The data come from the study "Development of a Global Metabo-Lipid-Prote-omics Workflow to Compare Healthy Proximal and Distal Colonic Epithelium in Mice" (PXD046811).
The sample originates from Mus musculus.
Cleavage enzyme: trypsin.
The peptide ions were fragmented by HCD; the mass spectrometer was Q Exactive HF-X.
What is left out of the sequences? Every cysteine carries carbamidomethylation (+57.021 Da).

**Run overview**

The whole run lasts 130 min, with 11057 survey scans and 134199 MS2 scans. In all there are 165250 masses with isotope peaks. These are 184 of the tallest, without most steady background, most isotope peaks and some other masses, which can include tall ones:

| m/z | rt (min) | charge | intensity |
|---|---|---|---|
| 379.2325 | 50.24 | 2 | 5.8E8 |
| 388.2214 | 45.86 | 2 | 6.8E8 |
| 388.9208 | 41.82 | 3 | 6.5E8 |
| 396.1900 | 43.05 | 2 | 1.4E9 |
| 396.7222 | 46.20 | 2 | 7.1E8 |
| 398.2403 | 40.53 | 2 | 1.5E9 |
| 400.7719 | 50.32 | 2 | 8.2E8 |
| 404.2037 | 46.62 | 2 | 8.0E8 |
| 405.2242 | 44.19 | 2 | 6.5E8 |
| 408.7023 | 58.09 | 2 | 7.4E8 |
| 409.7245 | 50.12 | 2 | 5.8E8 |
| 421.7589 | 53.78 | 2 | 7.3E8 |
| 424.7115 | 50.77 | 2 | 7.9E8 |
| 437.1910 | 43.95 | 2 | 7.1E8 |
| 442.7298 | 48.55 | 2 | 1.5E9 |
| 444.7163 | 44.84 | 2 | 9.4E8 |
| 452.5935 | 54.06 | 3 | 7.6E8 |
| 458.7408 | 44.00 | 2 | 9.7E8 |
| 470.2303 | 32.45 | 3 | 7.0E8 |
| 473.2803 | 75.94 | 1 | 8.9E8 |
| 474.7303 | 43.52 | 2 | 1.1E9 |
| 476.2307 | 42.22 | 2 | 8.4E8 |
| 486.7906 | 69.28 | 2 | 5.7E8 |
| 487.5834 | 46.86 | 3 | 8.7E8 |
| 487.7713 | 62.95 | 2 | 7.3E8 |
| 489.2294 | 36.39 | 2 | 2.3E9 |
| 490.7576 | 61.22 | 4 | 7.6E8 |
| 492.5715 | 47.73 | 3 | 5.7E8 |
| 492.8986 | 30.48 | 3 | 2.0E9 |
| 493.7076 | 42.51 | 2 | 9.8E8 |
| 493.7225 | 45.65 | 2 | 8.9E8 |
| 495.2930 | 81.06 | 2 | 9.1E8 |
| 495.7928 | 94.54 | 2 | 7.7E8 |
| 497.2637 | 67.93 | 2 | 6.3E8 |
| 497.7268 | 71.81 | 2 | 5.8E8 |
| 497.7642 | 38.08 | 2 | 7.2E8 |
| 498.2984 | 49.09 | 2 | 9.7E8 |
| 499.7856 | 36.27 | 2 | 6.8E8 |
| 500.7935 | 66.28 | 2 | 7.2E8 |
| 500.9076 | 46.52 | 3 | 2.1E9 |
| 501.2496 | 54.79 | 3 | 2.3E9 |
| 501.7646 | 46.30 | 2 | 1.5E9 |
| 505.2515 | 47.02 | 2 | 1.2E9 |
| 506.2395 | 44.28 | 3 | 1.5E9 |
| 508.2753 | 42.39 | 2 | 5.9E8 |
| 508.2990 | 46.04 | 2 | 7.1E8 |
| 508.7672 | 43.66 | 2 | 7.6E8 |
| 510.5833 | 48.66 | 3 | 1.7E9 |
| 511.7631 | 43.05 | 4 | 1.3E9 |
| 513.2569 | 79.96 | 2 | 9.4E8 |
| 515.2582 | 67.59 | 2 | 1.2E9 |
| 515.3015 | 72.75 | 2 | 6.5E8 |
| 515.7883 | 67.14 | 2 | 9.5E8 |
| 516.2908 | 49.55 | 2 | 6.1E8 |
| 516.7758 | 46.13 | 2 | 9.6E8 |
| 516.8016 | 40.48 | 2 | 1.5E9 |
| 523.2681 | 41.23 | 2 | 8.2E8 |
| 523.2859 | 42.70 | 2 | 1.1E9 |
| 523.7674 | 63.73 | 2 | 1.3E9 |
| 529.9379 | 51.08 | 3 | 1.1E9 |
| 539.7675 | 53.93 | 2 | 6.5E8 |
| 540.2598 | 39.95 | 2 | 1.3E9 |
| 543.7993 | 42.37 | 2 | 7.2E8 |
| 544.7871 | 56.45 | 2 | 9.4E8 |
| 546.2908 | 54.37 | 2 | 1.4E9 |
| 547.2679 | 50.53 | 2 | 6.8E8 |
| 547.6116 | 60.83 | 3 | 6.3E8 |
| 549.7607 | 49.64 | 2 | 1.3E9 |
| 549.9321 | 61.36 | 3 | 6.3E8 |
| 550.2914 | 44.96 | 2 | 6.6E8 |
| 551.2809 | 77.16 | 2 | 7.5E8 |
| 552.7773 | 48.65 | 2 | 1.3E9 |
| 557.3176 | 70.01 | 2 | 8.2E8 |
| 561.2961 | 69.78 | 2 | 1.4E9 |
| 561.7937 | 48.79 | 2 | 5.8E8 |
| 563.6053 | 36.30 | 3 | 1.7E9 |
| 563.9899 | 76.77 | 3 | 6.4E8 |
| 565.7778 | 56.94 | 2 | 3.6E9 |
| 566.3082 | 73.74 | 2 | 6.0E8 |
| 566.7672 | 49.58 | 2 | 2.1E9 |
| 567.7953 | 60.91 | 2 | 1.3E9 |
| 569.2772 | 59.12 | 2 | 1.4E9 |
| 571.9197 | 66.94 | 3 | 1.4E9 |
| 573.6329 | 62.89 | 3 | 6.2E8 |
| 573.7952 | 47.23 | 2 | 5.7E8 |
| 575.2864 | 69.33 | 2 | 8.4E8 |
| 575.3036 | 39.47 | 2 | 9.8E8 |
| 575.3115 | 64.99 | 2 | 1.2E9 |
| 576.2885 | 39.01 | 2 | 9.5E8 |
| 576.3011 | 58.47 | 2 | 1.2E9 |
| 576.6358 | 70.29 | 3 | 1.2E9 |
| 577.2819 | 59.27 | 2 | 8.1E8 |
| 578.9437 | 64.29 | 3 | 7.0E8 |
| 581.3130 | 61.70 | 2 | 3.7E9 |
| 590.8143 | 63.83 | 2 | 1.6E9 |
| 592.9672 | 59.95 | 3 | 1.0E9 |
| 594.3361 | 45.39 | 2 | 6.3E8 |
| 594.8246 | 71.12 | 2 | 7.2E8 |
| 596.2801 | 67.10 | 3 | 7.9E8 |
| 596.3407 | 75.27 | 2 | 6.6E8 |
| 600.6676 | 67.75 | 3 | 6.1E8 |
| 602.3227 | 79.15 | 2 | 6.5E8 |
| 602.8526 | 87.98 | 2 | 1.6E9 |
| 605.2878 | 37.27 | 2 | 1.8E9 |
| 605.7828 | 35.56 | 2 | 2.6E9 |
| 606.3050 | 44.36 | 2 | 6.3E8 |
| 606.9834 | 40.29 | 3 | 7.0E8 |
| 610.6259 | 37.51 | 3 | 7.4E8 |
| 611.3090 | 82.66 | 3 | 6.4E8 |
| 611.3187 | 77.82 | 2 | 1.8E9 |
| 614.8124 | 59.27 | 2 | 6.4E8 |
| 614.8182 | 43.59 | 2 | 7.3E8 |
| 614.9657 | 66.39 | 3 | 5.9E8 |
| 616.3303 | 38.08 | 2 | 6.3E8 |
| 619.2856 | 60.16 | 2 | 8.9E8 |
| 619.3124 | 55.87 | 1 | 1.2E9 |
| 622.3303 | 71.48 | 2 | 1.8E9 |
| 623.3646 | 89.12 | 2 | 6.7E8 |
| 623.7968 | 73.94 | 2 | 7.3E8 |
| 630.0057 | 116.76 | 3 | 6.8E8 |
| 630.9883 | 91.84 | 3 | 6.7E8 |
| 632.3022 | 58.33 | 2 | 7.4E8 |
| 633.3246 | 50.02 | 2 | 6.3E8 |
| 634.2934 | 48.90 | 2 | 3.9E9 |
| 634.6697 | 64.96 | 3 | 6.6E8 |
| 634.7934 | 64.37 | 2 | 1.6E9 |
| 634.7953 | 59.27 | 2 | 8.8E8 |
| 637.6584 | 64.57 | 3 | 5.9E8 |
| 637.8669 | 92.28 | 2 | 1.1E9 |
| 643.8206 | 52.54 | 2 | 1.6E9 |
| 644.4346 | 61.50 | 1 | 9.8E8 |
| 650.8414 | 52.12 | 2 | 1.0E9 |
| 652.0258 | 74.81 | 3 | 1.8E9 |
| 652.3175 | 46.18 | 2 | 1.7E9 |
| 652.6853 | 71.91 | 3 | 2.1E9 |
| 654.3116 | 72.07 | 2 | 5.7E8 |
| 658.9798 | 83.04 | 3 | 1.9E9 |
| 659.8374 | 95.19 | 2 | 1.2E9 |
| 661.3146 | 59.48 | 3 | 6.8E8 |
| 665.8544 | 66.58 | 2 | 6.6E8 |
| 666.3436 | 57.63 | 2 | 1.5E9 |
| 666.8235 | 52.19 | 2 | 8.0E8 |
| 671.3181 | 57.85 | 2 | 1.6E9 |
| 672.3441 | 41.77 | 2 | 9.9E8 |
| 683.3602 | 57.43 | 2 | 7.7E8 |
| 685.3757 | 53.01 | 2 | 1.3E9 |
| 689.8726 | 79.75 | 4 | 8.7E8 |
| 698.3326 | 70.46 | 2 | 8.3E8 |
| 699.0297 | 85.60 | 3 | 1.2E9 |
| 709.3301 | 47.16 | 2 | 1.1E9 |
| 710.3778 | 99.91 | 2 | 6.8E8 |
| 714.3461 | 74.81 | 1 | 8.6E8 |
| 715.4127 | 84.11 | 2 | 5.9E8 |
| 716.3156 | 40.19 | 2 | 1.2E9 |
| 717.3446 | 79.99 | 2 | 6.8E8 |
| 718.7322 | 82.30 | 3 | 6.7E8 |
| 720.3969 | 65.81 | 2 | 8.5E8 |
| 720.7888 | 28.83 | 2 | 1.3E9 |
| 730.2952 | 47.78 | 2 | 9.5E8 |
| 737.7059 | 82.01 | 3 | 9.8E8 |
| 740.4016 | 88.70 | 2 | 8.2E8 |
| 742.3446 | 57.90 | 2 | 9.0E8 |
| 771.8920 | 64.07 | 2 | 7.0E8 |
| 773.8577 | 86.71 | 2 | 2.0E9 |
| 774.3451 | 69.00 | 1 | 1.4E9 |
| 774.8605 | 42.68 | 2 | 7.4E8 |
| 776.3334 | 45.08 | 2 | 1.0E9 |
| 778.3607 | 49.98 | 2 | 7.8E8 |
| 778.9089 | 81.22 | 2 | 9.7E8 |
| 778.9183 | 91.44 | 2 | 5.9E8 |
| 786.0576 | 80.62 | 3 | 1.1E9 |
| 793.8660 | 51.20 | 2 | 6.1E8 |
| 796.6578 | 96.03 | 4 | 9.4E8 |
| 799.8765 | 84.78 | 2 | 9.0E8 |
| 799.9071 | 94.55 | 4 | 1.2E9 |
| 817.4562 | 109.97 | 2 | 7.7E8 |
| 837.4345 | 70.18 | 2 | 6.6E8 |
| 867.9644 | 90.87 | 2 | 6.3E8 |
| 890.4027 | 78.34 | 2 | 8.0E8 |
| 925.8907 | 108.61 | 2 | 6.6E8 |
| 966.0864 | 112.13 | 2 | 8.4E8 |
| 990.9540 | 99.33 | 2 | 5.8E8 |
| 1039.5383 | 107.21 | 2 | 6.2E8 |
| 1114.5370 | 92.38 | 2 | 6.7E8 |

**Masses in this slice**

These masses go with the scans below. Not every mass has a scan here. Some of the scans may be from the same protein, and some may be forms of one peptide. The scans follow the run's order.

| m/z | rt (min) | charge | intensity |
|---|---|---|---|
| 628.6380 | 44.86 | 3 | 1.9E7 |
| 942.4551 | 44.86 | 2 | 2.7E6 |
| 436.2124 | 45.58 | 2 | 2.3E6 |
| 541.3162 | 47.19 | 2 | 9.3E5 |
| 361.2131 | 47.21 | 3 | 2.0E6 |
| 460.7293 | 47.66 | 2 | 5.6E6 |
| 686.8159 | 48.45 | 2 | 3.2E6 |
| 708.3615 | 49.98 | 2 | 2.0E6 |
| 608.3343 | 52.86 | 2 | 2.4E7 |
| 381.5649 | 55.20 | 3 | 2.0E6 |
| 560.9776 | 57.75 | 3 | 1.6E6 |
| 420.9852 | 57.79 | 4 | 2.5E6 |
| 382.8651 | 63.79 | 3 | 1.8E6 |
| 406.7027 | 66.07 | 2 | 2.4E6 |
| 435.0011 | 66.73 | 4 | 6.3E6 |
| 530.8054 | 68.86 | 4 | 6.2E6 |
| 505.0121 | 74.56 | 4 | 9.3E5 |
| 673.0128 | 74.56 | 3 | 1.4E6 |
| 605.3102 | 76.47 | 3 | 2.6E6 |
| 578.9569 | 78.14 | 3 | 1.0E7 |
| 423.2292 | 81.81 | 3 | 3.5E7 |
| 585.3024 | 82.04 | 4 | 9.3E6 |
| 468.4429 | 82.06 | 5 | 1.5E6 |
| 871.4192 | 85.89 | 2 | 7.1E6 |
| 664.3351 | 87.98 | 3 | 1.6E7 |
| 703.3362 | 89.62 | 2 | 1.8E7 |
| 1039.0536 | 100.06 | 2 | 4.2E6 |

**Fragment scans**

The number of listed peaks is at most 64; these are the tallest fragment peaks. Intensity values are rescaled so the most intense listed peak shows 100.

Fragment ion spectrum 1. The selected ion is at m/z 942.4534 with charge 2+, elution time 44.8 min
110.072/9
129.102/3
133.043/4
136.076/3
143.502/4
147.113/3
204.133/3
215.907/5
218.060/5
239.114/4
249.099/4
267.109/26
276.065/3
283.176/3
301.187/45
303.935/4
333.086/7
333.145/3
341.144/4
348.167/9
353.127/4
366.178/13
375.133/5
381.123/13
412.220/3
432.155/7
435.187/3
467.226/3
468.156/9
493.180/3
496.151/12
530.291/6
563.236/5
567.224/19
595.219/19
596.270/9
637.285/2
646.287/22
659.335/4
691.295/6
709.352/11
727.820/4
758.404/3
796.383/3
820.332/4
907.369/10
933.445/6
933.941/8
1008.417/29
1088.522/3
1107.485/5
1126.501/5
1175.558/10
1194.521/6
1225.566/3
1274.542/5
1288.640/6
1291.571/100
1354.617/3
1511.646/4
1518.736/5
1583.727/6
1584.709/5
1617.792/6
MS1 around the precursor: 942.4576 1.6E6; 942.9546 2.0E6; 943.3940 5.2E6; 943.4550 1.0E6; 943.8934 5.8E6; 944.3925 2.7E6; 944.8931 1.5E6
Likeliest peptide: HEVTEISNTDVETQPGK
Probability correct: 99%
Competing matches: none
Source protein: AHNAK nucleoprotein (Ahnak, E9Q616)
Peak assignments:
imm H: 110.072
y1-H2O: 129.102
y1: 147.113
y2: 204.133
a2: 239.114
b2-H2O: 249.099
b2: 267.109
y3-H2O: 283.176
y3: 301.187
b3-H2O: 348.167
b3: 366.178
y4-NH3: 412.220
b4: 467.226
y5: 530.291
b5: 596.270
y6: 659.335
b6: 709.352
y7: 758.404
b7: 796.383
p-H2O++: 933.445
p-NH3++: 933.941
y10: 1088.522
b10: 1126.501
y11: 1175.558
b11: 1225.566
y12: 1288.640
b12: 1354.617
y14: 1518.736
b14: 1583.727
y15: 1617.792
Probably co-isolated: VDCGYPSVTSEQCNNR, 2+, precursor 943.39. Ions: b3 375.133, b4 432.155, y4 563.236, b5 595.219, y5 691.295, y6 820.332, y7 907.369, y8 1008.417, y9 1107.485, y10 1194.521, y11 1291.571, y13 1511.646

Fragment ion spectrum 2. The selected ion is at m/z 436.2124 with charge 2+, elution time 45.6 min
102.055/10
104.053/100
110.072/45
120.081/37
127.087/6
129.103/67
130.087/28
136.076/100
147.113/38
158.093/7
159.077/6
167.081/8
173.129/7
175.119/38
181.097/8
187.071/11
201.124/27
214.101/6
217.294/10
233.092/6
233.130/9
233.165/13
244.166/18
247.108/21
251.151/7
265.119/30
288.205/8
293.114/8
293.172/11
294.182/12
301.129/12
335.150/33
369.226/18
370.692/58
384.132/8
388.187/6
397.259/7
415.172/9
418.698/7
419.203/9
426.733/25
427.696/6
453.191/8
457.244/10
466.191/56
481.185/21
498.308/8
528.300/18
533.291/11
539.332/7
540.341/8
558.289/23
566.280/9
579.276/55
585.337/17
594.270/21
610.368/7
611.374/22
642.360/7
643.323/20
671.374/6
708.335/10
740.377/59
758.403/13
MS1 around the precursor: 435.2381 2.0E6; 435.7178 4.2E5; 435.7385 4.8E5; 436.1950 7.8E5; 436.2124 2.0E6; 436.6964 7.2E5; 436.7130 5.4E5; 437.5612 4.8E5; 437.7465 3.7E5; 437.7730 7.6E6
Likeliest peptide: MPDMHIK
Probability correct: 98%
Competing matches: none
Source protein: AHNAK nucleoprotein (Ahnak, E9Q616)
Peak assignments:
imm M: 104.053
imm H: 110.072
y1-H2O: 129.103
y1-NH3: 130.087
y1: 147.113
y6++: 370.692
int DMH: 384.132
y3: 397.259
p-NH3++: 427.696
int PDMH: 481.185
y4: 528.300
int PDMHI: 594.270
y5: 643.323
y6: 740.377

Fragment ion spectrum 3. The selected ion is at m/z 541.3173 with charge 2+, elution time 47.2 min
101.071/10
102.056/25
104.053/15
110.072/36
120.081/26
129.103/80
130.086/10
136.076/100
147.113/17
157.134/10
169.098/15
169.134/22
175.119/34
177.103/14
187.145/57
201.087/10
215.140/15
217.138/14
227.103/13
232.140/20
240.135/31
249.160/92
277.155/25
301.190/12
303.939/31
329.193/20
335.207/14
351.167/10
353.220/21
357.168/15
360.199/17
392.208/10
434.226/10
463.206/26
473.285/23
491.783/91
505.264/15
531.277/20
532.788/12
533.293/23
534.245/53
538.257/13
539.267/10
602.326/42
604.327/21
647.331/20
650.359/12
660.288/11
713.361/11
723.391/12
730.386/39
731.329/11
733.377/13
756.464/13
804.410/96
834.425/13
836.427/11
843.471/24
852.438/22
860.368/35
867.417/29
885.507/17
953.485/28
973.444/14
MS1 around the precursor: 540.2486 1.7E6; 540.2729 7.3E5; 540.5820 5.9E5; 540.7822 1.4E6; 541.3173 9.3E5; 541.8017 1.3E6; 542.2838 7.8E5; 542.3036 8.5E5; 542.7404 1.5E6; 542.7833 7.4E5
Likeliest peptide: VPEVDIKGPK
Probability correct: 90%
Competing matches: none
Source protein: AHNAK nucleoprotein (Ahnak, E9Q616)
Peak assignments:
imm E: 102.056
y1-H2O: 129.103
y1-NH3: 130.086
y1: 147.113
a2: 169.134
y3: 301.190
y9++: 491.783
y7: 756.464
y8: 885.507

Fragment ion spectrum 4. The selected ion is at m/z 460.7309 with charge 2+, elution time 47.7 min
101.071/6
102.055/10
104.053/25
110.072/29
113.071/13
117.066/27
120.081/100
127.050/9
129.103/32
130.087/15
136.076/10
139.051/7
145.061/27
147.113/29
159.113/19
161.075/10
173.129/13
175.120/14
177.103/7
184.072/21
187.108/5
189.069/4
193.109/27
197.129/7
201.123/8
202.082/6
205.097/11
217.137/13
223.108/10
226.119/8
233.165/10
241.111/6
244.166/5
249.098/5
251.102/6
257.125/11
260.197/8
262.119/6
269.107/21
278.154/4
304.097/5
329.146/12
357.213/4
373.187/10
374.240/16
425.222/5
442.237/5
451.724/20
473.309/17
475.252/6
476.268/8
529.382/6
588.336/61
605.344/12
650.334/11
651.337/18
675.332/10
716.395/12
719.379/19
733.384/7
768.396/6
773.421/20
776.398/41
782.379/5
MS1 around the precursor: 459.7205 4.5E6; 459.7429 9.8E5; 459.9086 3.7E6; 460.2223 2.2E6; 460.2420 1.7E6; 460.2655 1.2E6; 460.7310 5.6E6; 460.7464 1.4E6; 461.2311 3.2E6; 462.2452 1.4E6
Likeliest peptide: GSGMDVNLK
Probability correct: 99%
Competing matches: none
Source protein: AHNAK nucleoprotein (Ahnak, E9Q616)
Peak assignments:
imm M: 104.053
a2: 117.066
b2-H2O: 127.050
y1-H2O: 129.103
y1-NH3: 130.087
b2: 145.061
y1: 147.113
b3-H2O: 184.072
b3: 202.082
y2: 260.197
int GMD: 304.097
int DVN: 329.146
y3-NH3: 357.213
y3: 374.240
p-H2O++: 451.724
y4: 473.309
y5: 588.336
y6: 719.379
y7: 776.398
Probably co-isolated: FGGALDAAAK, 2+, precursor 460.75. Ions: b2 205.097, b3 262.119, y5 475.252, y8 716.395, y9 773.421

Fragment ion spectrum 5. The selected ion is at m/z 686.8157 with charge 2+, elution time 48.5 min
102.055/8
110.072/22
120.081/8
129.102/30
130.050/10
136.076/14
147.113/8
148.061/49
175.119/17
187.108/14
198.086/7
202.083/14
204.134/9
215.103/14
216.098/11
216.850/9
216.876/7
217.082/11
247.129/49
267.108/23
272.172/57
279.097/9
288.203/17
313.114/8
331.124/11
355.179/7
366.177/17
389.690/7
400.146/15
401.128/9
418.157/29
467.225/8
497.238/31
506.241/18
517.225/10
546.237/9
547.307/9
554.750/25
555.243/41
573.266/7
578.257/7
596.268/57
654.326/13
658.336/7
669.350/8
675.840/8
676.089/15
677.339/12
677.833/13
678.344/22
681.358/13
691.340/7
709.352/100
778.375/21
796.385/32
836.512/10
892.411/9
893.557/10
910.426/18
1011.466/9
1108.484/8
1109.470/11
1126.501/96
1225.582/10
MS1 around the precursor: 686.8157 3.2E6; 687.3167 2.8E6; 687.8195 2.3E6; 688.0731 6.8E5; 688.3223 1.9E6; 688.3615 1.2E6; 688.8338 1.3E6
Against scan 1, this peptide measures about 511.28 Da lighter. Shared peaks include that scan's b2, b3, b4, b5, b6, b7 and b10. Shifted by that mass: that scan's y6 to 148.061 (y1 here), y7 to 247.129 (y2 here).
Likeliest peptide: HEVTEISNTDVE
Probability correct: 99%
Competing matches: none
Source protein: AHNAK nucleoprotein (Ahnak, E9Q616)
Peak assignments:
imm E: 102.055
imm H: 110.072
y1-H2O: 130.050
y1: 148.061
int DV-CO: 187.108
int NT-H2O: 198.086
int SN: 202.083
int DV: 215.103
int NT: 216.098
int TD: 217.082
y2: 247.129
b2: 267.108
int NTD-H2O: 313.114
int NTD: 331.124
b6++: 355.179
b3: 366.177
b7-H2O++: 389.690
int SNTD: 418.157
b4: 467.225
b9-H2O++: 497.238
b9++: 506.241
b10-H2O++: 554.750
b10-NH3++: 555.243
b5-H2O: 578.257
b5: 596.268
a6: 681.358
b6-H2O: 691.340
b6: 709.352
b7-H2O: 778.375
b7: 796.385
b8-H2O: 892.411
b8: 910.426
b9: 1011.466
b10-H2O: 1108.484
b10-NH3: 1109.470
b10: 1126.501

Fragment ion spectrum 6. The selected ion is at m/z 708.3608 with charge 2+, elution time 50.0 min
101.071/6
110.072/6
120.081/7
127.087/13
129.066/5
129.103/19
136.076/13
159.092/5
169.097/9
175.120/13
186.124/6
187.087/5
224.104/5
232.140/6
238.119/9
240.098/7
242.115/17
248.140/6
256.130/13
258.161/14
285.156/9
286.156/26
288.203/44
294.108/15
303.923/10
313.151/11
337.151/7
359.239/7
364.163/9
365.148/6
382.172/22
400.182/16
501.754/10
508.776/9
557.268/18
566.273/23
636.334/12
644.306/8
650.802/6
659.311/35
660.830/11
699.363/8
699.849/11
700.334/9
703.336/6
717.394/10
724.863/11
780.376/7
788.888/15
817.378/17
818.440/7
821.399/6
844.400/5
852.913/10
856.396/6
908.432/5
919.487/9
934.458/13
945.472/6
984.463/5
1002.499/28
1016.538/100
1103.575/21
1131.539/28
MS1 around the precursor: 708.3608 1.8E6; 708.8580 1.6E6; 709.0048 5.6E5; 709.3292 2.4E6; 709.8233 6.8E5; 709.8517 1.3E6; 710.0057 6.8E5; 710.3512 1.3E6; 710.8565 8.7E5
Likeliest peptide: SGPASPTTGSAVDIR
Probability correct: 99%
Competing matches: none
Source protein: AHNAK nucleoprotein (Ahnak, E9Q616)
Peak assignments:
y1: 175.120
b3-H2O: 224.104
int PAS-H2O: 238.119
b3: 242.115
int PAS: 256.130
a4: 285.156
y2: 288.203
b4: 313.151
b5-H2O: 382.172
b5: 400.182
y10++: 508.776
y13++: 636.334
p-H2O++: 699.363
p-NH3++: 699.849
y7: 717.394
y8: 818.440
y9: 919.487
y10: 1016.538
y11: 1103.575

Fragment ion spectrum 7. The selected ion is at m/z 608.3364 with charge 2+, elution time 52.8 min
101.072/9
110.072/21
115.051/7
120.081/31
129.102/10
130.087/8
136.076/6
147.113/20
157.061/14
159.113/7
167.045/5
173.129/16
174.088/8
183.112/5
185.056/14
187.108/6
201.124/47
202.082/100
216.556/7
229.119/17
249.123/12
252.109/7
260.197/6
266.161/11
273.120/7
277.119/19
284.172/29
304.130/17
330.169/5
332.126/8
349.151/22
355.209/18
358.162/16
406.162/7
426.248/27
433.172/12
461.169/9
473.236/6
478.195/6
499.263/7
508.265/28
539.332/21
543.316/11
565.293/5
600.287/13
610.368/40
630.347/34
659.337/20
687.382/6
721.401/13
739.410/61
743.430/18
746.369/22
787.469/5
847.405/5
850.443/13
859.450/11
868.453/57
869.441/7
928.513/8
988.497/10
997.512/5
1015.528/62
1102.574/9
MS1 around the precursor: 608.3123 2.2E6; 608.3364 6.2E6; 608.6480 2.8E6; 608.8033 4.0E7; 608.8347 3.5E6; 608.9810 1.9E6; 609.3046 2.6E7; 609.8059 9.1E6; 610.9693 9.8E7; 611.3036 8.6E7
Likeliest peptide: LSSGQISGPEIK
Probability correct: 99%
Competing matches: none
Source protein: AHNAK nucleoprotein (Ahnak, E9Q616)
Peak assignments:
imm Q: 101.072
y1-H2O: 129.102
y1-NH3: 130.087
y1: 147.113
a2: 173.129
b2-H2O: 183.112
b2: 201.124
y2: 260.197
int SGQ: 273.120
b5: 473.236
y5: 543.316
y6: 630.347
y7: 743.430
y9: 928.513
y11: 1102.574
Probably co-isolated: SNFEEALAAHK, 2+, precursor 608.80. Ions: b2 202.082, y2 284.172, b3 349.151, y3 355.209, y4 426.248, b4 478.195, y5 539.332, y6 610.368, y7 739.410, y8 868.453, y9 1015.528

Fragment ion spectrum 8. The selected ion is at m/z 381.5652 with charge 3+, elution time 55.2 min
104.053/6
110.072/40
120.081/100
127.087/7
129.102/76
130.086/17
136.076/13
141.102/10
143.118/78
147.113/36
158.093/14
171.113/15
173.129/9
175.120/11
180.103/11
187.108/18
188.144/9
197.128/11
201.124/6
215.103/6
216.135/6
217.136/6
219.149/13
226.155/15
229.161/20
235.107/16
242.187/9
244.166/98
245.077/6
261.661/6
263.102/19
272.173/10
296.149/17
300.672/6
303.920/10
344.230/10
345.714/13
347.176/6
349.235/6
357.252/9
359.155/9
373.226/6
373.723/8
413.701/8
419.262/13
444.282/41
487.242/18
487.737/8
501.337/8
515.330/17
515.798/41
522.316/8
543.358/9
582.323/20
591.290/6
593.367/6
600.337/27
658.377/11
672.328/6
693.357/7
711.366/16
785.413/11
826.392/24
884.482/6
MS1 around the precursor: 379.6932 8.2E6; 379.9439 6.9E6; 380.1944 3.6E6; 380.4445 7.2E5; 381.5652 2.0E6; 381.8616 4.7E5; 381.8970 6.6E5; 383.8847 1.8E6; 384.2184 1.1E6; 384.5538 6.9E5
Likeliest peptide: LKSGVDVSLPK
Probability correct: 99%
Competing matches: none
Source protein: AHNAK nucleoprotein (Ahnak, E9Q616)
Peak assignments:
y1-H2O: 129.102
y1-NH3: 130.086
y1: 147.113
y2-H2O: 226.155
b2: 242.187
y2: 244.166
b6++: 300.672
y3: 357.252
int SGVD: 359.155
y4: 444.282
b6-H2O: 582.323
b6: 600.337
y6: 658.377
y9-NH3: 884.482

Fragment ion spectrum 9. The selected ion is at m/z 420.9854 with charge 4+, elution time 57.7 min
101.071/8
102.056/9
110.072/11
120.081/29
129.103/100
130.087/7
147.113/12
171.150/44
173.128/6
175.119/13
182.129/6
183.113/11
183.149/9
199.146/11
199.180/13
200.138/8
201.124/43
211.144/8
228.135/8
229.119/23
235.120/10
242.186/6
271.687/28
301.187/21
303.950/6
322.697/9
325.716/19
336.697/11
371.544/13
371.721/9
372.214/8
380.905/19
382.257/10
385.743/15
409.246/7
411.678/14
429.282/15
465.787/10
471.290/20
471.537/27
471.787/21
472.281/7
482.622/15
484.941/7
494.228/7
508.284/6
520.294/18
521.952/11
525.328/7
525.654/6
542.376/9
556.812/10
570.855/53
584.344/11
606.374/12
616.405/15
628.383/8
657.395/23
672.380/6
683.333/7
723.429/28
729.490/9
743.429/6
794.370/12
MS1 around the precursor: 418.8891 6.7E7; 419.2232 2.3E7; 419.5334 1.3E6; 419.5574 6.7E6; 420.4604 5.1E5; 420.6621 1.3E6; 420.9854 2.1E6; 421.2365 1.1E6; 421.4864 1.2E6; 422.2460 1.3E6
Likeliest peptide: VEGDLKGPDIDIKGPK
Probability correct: 95%
Competing matches: VEGDIKGPEVDIKGPK 5%
Source protein: AHNAK nucleoprotein (Ahnak, E9Q616)
Peak assignments (best match):
imm E: 102.056
y1-H2O: 129.103
y1-NH3: 130.087
y1: 147.113
a2: 201.124
b2: 229.119
y5++: 271.687
y3: 301.187
y7++: 385.743
y4: 429.282
y14+++: 484.941
y10++: 520.294
y11++: 584.344
y6: 657.395

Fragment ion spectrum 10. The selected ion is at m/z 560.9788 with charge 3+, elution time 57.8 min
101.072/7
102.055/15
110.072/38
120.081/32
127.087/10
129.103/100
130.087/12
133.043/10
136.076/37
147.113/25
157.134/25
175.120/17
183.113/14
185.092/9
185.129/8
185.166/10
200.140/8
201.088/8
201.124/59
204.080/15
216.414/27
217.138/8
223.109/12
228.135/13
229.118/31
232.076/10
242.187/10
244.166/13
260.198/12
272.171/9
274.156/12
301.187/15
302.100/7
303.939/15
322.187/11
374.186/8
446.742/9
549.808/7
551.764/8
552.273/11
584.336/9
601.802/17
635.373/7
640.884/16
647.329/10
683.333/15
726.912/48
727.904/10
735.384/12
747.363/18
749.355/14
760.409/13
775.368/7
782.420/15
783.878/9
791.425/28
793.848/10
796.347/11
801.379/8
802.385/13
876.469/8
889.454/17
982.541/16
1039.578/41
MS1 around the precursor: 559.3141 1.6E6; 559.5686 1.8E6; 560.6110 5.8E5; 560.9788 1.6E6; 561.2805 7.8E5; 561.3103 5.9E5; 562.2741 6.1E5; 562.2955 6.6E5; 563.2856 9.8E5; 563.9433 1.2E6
Likeliest peptide: VEGDIKGPEVDIKGPK
Probability correct: 45%
Competing matches: VEGDLKGPDIDIKGPK 40%
Source protein: AHNAK nucleoprotein (Ahnak, E9Q616), if the peptide is right
Peak assignments (best match):
imm E: 102.055
y1-H2O: 129.103
y1-NH3: 130.087
y1: 147.113
a2: 201.124
b2: 229.118
y2: 244.166
y3: 301.187
int EGD: 302.100
y11++: 584.336
y12++: 640.884
y14++: 726.912
y15-H2O++: 782.420
y15++: 791.425
y10: 1039.578

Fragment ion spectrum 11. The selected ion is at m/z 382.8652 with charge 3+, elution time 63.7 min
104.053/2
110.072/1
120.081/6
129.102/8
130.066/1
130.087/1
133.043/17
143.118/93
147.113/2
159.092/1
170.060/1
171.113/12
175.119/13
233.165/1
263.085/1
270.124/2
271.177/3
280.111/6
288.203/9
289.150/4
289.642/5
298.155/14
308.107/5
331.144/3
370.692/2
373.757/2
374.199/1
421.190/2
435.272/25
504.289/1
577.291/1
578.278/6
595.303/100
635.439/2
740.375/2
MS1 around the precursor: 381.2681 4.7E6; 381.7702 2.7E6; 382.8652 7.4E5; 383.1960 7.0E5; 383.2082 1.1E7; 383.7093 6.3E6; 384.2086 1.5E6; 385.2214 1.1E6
Relative to scan 2, this peptide measures about 275.16 Da heavier. The peaks in common include scan 2's y1, y6 and y6++.
Likeliest peptide: FKMPDMHIK
Probability correct: 90%
Competing matches: none
Source protein: AHNAK nucleoprotein (Ahnak, E9Q616)
Peak assignments:
imm M: 104.053
imm H: 110.072
imm F: 120.081
y1-H2O: 129.102
y1-NH3: 130.087
y1: 147.113
y6++: 370.692
y6: 740.375

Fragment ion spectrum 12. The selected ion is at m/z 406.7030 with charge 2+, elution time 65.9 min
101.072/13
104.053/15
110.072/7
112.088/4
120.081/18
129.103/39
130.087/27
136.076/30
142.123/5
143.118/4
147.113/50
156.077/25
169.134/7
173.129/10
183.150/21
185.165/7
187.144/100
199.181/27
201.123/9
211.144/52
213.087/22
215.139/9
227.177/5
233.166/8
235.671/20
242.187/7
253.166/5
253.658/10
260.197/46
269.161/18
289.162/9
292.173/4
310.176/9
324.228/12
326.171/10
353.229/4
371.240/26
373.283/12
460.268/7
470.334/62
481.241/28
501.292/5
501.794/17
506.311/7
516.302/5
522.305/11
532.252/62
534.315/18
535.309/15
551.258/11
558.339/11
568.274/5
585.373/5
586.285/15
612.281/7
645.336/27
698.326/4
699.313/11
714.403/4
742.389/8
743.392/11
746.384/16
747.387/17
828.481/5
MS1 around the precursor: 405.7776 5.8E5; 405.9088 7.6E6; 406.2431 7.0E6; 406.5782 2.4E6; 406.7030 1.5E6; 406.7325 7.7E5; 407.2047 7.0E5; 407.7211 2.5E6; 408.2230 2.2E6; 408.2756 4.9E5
Likeliest peptide: ISMPDLH
Probability correct: 75%
Competing matches: other 25%
Source protein: AHNAK nucleoprotein (Ahnak, E9Q616), if the peptide is right
Peak assignments:
imm M: 104.053
imm H: 110.072
y1: 156.077
a2: 173.129
b2: 201.123
y2: 269.161
y4: 481.241
y5: 612.281
y6: 699.313

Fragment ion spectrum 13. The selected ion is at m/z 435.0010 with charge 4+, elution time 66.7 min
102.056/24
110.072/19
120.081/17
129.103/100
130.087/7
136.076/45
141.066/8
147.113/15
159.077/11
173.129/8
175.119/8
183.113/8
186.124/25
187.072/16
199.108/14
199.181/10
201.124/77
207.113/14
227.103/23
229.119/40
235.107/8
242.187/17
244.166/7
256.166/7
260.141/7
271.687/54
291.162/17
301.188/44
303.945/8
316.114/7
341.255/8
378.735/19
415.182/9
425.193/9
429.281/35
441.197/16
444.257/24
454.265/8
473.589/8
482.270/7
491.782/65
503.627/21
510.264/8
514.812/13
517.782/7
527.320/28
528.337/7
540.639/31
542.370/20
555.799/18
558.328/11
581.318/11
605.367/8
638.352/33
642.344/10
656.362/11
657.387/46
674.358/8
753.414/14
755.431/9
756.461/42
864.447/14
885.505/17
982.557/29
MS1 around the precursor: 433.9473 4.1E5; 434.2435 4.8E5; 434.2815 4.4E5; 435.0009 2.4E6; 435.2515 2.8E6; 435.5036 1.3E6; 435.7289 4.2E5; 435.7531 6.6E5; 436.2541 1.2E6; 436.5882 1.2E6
Compared with scan 3, the neutral mass is about 655.35 Da heavier. Shared peaks include scan 3's y1, y3, y7, y8 and y9++.
Likeliest peptide: VEGEIKVPEVDIKGPK
Probability correct: 99%
Competing matches: none
Source protein: AHNAK nucleoprotein (Ahnak, E9Q616)
Peak assignments:
imm E: 102.056
y1-H2O: 129.103
y1-NH3: 130.087
y1: 147.113
int EG-CO: 159.077
int KG: 186.124
int EG: 187.072
int PE-CO: 199.108
a2: 201.124
int PE: 227.103
b2: 229.119
int IK: 242.187
y2: 244.166
y5++: 271.687
y3: 301.188
int EGE: 316.114
int IKV: 341.255
y7++: 378.735
b4: 415.182
y4: 429.281
int PEVD: 441.197
int KVPE: 454.265
y9++: 491.782
y14+++: 503.627
y5: 542.370
y11++: 605.367
b6-H2O: 638.352
b6: 656.362
y6: 657.387
b7: 755.431
y7: 756.461
y8: 885.505
y9: 982.557

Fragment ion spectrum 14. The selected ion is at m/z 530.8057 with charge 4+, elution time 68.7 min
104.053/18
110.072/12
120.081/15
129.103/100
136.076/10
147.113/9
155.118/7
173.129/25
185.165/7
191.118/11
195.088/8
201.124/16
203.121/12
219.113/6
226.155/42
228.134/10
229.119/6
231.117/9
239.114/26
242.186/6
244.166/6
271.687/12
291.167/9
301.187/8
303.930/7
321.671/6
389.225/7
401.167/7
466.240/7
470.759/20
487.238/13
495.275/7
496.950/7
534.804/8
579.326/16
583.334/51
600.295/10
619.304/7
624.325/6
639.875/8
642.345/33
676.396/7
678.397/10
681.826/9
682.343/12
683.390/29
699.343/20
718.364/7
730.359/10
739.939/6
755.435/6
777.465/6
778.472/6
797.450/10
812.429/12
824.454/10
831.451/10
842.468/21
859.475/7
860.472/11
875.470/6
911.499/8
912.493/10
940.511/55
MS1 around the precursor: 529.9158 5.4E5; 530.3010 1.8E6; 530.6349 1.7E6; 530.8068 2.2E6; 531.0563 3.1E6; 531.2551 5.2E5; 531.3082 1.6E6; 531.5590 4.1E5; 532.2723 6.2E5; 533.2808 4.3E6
Likeliest peptide: IKGDLDISIPKPEGDLKGPK
Probability correct: 99%
Competing matches: none
Source protein: AHNAK nucleoprotein (Ahnak, E9Q616)
Peak assignments:
y1-H2O: 129.103
y1: 147.113
y2-H2O: 226.155
b2: 242.186
y2: 244.166
y5++: 271.687
y3: 301.187
y11+++: 389.225
int GDLD: 401.167
y9++: 470.759
y10++: 534.804
y11++: 583.334
y12++: 639.875
b6: 642.345
y13++: 683.390
y14++: 739.939
b7: 755.435
y15++: 797.450
b8-H2O: 824.454
b8: 842.468
y17++: 911.499
y9: 940.511

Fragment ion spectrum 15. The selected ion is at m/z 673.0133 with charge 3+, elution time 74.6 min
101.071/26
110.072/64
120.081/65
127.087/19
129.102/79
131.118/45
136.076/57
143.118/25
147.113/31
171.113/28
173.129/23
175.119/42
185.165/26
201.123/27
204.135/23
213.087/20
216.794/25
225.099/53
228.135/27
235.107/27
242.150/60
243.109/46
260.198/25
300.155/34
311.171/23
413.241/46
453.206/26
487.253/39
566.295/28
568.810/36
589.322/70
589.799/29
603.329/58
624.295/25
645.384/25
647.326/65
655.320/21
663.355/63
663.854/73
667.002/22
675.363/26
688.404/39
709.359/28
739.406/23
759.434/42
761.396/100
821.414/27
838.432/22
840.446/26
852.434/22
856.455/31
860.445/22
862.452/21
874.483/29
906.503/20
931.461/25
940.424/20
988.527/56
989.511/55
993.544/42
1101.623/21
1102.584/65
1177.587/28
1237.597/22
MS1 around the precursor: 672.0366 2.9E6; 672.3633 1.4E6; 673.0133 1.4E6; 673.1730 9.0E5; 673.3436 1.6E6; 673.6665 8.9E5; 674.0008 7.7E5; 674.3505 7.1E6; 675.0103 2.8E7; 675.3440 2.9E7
Likeliest peptide: GPKLDIDTPDIDIHGPEGK
Probability correct: 90%
Competing matches: none
Source protein: AHNAK nucleoprotein (Ahnak, E9Q616)
Peak assignments:
imm H: 110.072
a2: 127.087
y1-H2O: 129.102
y1: 147.113
y2: 204.135
y5: 487.253
p-H2O+++: 667.002
b7: 739.406
b8: 840.446
y8: 852.434
y11: 1177.587
Probably co-isolated: QNINLSAPIMSR, 2+, precursor 672.36. Ions: y1 175.119, b2 243.109, y5 603.329, y7 761.396, y8 874.483, y9 988.527

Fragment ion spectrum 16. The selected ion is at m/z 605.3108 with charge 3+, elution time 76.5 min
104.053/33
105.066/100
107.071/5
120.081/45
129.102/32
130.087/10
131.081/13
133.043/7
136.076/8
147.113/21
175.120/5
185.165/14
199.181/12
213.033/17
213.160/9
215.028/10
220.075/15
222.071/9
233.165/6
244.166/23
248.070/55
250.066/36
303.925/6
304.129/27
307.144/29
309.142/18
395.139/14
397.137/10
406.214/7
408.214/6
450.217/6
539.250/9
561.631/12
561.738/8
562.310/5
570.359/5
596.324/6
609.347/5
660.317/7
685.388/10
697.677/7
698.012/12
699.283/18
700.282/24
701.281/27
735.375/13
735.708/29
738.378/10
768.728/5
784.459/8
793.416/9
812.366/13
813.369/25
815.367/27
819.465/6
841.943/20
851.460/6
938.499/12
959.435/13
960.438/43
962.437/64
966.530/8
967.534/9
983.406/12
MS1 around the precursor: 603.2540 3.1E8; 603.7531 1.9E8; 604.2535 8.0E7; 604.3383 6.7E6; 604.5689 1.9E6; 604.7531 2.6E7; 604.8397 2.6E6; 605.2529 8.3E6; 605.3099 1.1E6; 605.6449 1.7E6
Likeliest peptide: MPGFKGEGPEVDVNLPK
Probability correct: 90%
Competing matches: none
Source protein: AHNAK nucleoprotein (Ahnak, E9Q616)
Peak assignments:
imm M: 104.053
imm F: 120.081
y1-H2O: 129.102
y1-NH3: 130.087
y1: 147.113
y2: 244.166
y16+++: 561.631
y5: 570.359
y6: 685.388
y7: 784.459
y15++: 793.416
y16++: 841.943

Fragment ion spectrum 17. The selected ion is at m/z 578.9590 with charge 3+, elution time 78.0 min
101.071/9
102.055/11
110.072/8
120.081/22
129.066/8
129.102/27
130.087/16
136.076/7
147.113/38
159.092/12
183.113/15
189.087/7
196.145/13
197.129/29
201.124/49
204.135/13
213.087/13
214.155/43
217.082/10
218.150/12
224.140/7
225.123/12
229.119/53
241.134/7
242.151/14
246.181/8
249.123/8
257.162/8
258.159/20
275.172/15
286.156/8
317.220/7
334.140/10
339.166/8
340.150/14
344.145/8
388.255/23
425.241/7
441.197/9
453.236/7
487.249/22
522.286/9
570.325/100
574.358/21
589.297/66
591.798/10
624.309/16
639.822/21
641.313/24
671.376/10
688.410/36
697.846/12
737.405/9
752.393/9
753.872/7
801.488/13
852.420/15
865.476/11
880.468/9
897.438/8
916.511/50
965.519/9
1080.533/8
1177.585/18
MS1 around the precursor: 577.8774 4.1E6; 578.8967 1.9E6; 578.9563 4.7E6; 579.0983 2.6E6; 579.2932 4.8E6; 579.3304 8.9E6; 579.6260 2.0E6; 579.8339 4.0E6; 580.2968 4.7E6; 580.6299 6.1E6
Compared with scan 15, the neutral mass is about 282.16 Da lighter. The peaks in common include that scan's y1, y2, y5, y8 and y11.
Likeliest peptide: LDIDTPDIDIHGPEGK
Probability correct: 99%
Competing matches: none
Source protein: AHNAK nucleoprotein (Ahnak, E9Q616)
Peak assignments:
imm E: 102.055
imm H: 110.072
y1-H2O: 129.102
y1-NH3: 130.087
y1: 147.113
a2: 201.124
y2: 204.135
b2: 229.119
int DID: 344.145
int PDID: 441.197
y5: 487.249
y11++: 589.297
y6: 624.309
y12++: 639.822
y7: 737.405
y14++: 753.872
y8: 852.420
y9: 965.519
y10: 1080.533
y11: 1177.585
Probably co-isolated: QIDLNSVLQK, 2+, precursor 579.33. Ions: b2 242.151, y2 275.172, y3 388.255, y5 574.358, y7 801.488, y8 916.511

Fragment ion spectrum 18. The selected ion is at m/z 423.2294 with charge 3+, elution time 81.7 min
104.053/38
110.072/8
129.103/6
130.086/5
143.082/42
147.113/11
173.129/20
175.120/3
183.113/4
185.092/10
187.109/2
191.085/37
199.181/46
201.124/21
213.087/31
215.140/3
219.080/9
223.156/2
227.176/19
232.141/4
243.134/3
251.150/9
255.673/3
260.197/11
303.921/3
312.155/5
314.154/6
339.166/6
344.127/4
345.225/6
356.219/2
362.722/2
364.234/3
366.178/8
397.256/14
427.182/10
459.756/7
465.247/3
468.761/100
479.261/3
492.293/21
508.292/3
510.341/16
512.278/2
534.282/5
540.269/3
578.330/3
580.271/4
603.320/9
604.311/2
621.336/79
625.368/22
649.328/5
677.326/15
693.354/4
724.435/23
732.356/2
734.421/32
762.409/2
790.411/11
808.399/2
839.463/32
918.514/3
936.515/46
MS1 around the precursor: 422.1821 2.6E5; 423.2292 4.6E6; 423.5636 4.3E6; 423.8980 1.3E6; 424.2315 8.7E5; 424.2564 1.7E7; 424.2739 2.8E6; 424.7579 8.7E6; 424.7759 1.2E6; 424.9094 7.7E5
Likeliest peptide: ISMPDVDLHIK
Probability correct: 50%
Competing matches: ISMPDVDLHLK 50%
Source protein: AHNAK nucleoprotein (Ahnak, E9Q616)
Peak assignments (best match):
imm M: 104.053
imm H: 110.072
y1-H2O: 129.103
y1-NH3: 130.086
y1: 147.113
a2: 173.129
b2-H2O: 183.113
int PD-CO: 185.092
int SM-CO: 191.085
b2: 201.124
int PD: 213.087
int SM: 219.080
int LH-CO: 223.156
int LH: 251.150
y4++: 255.673
y2: 260.197
int PDV: 312.155
b3-H2O: 314.154
int MPD: 344.127
y6++: 362.722
int LHI: 364.234
int DLH: 366.178
y3: 397.256
int PDVD: 427.182
y8-H2O++: 459.756
int VDLH: 465.247
y8++: 468.761
int DLHI: 479.261
y4: 510.341
y9++: 534.282
int PDVDL: 540.269
y5: 625.368
int PDVDLH: 677.326
y6: 724.435
y7: 839.463
y8: 936.515

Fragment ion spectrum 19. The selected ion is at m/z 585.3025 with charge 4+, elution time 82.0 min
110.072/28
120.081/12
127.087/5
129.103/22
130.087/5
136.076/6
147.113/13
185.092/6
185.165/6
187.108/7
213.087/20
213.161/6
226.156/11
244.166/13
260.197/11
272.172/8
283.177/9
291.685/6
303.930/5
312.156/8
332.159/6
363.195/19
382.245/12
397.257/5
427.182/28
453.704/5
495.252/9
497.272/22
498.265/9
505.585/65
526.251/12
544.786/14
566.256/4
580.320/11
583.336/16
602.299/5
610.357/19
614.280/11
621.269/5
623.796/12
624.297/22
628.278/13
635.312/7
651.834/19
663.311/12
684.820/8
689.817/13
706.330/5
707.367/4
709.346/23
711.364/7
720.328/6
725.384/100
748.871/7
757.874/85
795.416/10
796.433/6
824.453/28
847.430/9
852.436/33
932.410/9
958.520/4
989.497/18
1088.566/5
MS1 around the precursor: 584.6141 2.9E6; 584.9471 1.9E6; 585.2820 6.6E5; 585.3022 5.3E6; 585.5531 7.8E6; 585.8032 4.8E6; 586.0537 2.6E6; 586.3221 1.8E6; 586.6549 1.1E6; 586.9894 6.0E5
Likeliest peptide: GPKVDIDVPDVDVHGPDWHLK
Probability correct: 99%
Competing matches: none
Source protein: AHNAK nucleoprotein (Ahnak, E9Q616)
Peak assignments:
imm H: 110.072
a2: 127.087
y1-H2O: 129.103
y1-NH3: 130.087
y1: 147.113
int PD-CO: 185.092
int PD: 213.087
int PK: 226.156
y2: 260.197
b3: 283.177
int DVP: 312.156
b7++: 363.195
b4: 382.245
y3: 397.257
int DVPD: 427.182
y8++: 495.252
b5: 497.272
y13+++: 505.585
int PDVDV: 526.251
y9++: 544.786
y4: 583.336
y10++: 602.299
b6: 610.357
y11++: 651.834
int PDVDVH: 663.311
b7-H2O: 707.367
y12++: 709.346
b7: 725.384
y13-H2O++: 748.871
y13++: 757.874
y6: 795.416
b8: 824.453
y7: 852.436
y8: 989.497
y9: 1088.566

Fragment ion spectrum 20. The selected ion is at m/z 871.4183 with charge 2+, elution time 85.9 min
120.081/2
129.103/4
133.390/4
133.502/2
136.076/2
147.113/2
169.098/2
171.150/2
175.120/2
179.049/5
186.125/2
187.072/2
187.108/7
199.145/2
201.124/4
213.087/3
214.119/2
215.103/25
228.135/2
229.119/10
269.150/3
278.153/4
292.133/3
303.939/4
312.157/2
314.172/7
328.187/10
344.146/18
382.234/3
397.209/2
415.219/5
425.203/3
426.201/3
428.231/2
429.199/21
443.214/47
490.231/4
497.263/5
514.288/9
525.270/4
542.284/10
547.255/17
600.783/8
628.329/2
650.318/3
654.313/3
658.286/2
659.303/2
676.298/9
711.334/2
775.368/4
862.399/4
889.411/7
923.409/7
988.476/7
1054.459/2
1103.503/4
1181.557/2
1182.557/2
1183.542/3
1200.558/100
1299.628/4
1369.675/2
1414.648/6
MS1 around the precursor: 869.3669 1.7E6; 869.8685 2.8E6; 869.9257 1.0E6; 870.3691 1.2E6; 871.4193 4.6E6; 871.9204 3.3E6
Likeliest peptide: VDIDVPDVNVEGPDMK
Probability correct: 99%
Competing matches: none
Source protein: AHNAK nucleoprotein (Ahnak, E9Q616)
Peak assignments:
y1-H2O: 129.103
y1: 147.113
int VN-CO: 186.125
int EG: 187.072
a2: 187.108
int DI-CO: 201.124
int PD: 213.087
int VN: 214.119
b2: 215.103
int DI: 229.119
y2: 278.153
int DVP: 312.157
b3: 328.187
int DID: 344.146
a4: 415.219
b4-H2O: 425.203
int PDVN: 426.201
b4: 443.214
y4: 490.231
a5: 514.288
int PDVNV: 525.270
b5: 542.284
y5: 547.255
y11++: 600.783
y12++: 650.318
int PDVNVE: 654.313
y6-H2O: 658.286
y6: 676.298
y7: 775.368
y8: 889.411
y9: 988.476
y10: 1103.503
y11-H2O: 1182.557
y11-NH3: 1183.542
y11: 1200.558
y12: 1299.628
y13: 1414.648

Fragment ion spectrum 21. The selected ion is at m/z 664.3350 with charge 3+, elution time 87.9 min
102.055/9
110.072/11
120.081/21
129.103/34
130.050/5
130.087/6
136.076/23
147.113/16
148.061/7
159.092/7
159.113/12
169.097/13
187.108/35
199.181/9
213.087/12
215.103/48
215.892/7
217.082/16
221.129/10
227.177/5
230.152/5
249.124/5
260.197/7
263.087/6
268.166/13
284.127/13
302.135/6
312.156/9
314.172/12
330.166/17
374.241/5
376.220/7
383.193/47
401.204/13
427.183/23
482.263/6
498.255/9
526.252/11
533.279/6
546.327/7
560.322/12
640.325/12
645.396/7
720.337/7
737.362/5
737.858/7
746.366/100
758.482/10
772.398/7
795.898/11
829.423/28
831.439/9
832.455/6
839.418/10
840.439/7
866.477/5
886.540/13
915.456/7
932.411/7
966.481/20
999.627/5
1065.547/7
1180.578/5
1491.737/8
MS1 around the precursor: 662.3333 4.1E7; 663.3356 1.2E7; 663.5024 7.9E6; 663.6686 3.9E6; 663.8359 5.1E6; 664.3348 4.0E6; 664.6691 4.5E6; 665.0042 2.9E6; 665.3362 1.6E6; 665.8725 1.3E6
Likeliest peptide: VDVSVPDVDVHGPDWNLK
Probability correct: 99%
Competing matches: none
Source protein: AHNAK nucleoprotein (Ahnak, E9Q616)
Peak assignments:
imm H: 110.072
y1-H2O: 129.103
y1-NH3: 130.087
y1: 147.113
imm W: 159.092
a2: 187.108
int PD: 213.087
b2: 215.103
y2: 260.197
int DVS-H2O: 284.127
int DVS: 302.135
int VPD: 312.156
b3: 314.172
y3: 374.241
b4-H2O: 383.193
b4: 401.204
int PDVD: 427.183
b5-H2O: 482.263
int PDVDV: 526.252
y9++: 533.279
y4: 560.322
y11++: 640.325
y13-H2O++: 737.362
y13-NH3++: 737.858
y13++: 746.366
y6: 772.398
y14++: 795.898
y7: 829.423
y15++: 839.418
y8: 966.481
y9: 1065.547
y10: 1180.578
y13: 1491.737
Probably co-isolated: SELIQLVAVTQK, 2+, precursor 664.89. Ions: b2 217.082, b3 330.166, y3 376.220, y5 546.327, y6 645.396, y7 758.482, y8 886.540, y9 999.627

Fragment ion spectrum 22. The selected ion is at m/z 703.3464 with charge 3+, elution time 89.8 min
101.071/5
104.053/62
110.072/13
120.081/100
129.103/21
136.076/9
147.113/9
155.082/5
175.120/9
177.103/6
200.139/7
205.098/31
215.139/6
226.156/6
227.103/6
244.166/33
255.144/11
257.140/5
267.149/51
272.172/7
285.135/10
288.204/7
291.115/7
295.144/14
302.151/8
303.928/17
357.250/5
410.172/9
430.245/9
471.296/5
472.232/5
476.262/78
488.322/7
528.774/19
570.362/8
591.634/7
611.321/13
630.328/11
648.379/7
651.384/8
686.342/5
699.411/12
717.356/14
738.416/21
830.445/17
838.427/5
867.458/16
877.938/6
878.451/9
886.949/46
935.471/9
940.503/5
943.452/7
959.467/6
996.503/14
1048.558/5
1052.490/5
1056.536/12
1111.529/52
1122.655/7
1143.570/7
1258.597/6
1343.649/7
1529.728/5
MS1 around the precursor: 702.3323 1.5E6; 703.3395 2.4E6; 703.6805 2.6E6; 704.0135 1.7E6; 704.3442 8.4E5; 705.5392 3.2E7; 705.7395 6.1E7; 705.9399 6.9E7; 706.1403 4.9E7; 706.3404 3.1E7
Likeliest peptide: FGMPGFKAESPEMEVNLPK
Probability correct: 99%
Competing matches: none
Source protein: AHNAK nucleoprotein (Ahnak, E9Q616)
Peak assignments:
imm M: 104.053
imm F: 120.081
y1-H2O: 129.103
y1: 147.113
int PG: 155.082
a2: 177.103
int KA: 200.139
b2: 205.098
y2-H2O: 226.156
int PE: 227.103
y2: 244.166
int PGF: 302.151
y3: 357.250
int PGFK: 430.245
y4: 471.296
y9++: 528.774
y5: 570.362
y16+++: 591.634
int PGFKAE: 630.328
y6: 699.411
y7: 830.445
y15++: 838.427
y16-H2O++: 877.938
y16++: 886.949
b10: 1052.490
y9: 1056.536
y10: 1143.570
y12: 1343.649
Probably co-isolated: FFDEESYSLLR, 2+, precursor 703.34. Ions: y1 175.120, y2 288.204, b2 295.144, b3 410.172, y4 488.322, y5 651.384, y6 738.416, y7 867.458, y8 996.503, y9 1111.529, y10 1258.597

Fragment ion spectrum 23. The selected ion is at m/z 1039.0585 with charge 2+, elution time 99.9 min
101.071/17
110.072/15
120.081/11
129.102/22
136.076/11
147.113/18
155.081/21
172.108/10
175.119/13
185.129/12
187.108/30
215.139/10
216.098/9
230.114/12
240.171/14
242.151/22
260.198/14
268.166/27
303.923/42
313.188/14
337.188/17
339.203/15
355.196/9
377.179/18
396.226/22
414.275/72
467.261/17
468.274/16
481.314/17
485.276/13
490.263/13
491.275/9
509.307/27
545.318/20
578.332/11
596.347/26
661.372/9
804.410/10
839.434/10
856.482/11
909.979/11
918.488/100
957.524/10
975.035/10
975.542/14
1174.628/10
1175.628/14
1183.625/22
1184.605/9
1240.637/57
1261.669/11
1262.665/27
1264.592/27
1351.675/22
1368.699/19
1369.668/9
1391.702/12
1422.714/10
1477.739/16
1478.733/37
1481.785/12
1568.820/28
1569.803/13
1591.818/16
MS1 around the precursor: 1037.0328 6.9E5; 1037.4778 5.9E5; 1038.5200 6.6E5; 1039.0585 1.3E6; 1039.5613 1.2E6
Likeliest peptide: GALPGISIQGPEGNLQMPGIK
Probability correct: 99%
Competing matches: none
Source protein: AHNAK nucleoprotein (Ahnak, E9Q616)
Peak assignments:
a2: 101.071
y1-H2O: 129.102
y1: 147.113
int PG: 155.081
int AL: 185.129
b3: 242.151
y2: 260.198
int LPG: 268.166
b4: 339.203
int PGIS: 355.196
b5: 396.226
y4: 414.275
a6: 481.314
b6: 509.307
y5: 545.318
b7-H2O: 578.332
b7: 596.347
y18-NH3++: 909.979
y18++: 918.488
y9: 957.524
y19++: 975.035
y19++ M+1: 975.542
y11: 1183.625
y12: 1240.637
y13-NH3: 1351.675
y13: 1368.699
y14: 1481.785
y15: 1568.820

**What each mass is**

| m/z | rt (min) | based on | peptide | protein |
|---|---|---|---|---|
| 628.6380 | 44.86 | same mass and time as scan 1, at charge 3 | HEVTEISNTDVETQPGK | Ahnak |
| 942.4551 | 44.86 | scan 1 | HEVTEISNTDVETQPGK | Ahnak |
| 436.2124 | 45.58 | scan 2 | MPDMHIK | Ahnak |
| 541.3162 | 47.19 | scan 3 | VPEVDIKGPK | Ahnak |
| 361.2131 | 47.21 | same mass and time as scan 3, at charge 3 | VPEVDIKGPK | Ahnak |
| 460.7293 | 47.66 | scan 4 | GSGMDVNLK | Ahnak |
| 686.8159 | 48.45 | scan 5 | HEVTEISNTDVE | Ahnak |
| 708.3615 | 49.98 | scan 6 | SGPASPTTGSAVDIR | Ahnak |
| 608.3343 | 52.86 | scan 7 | LSSGQISGPEIK | Ahnak |
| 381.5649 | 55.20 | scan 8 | LKSGVDVSLPK | Ahnak |
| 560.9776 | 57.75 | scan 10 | VEGDIKGPEVDIKGPK (only a guess) | Ahnak, if the peptide is right |
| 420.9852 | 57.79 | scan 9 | VEGDLKGPDIDIKGPK | Ahnak |
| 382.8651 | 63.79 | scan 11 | FKMPDMHIK | Ahnak |
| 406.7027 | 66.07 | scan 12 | ISMPDLH (uncertain) | Ahnak, if the peptide is right |
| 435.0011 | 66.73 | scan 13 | VEGEIKVPEVDIKGPK | Ahnak |
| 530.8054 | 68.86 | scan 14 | IKGDLDISIPKPEGDLKGPK | Ahnak |
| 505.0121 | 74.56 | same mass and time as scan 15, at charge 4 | GPKLDIDTPDIDIHGPEGK | Ahnak |
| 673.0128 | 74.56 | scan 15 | GPKLDIDTPDIDIHGPEGK | Ahnak |
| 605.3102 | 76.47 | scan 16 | MPGFKGEGPEVDVNLPK | Ahnak |
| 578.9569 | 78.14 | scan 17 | LDIDTPDIDIHGPEGK | Ahnak |
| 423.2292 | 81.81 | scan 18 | ISMPDVDLHIK (I or L uncertain) | Ahnak |
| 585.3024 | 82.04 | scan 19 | GPKVDIDVPDVDVHGPDWHLK | Ahnak |
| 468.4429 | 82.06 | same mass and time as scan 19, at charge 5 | GPKVDIDVPDVDVHGPDWHLK | Ahnak |
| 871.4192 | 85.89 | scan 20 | VDIDVPDVNVEGPDMK | Ahnak |
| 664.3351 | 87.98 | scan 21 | VDVSVPDVDVHGPDWNLK | Ahnak |
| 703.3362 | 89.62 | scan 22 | FGMPGFKAESPEMEVNLPK | Ahnak |
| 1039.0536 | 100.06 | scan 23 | GALPGISIQGPEGNLQMPGIK | Ahnak |

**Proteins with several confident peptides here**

- Scans 1, 2, 3, 4, 5, 6, 7, 8, 9, 11, 13, 14, 15, 16, 17, 18, 19, 20, 21, 22 and 23: 21 peptides of AHNAK nucleoprotein (Ahnak, E9Q616). These scans cover residues 188-204, 213-227, 698-708, 884-902, 979-996, 1343-1358, 1712-1722, 2590-2623, 2888-2904, 4225-4233, 4311-4330, 4335-4353, 4594-4609, 5215-5223, 5258-5278 and 5286-5297 of its 5656 residues. Scans 10 and 12 may belong here too.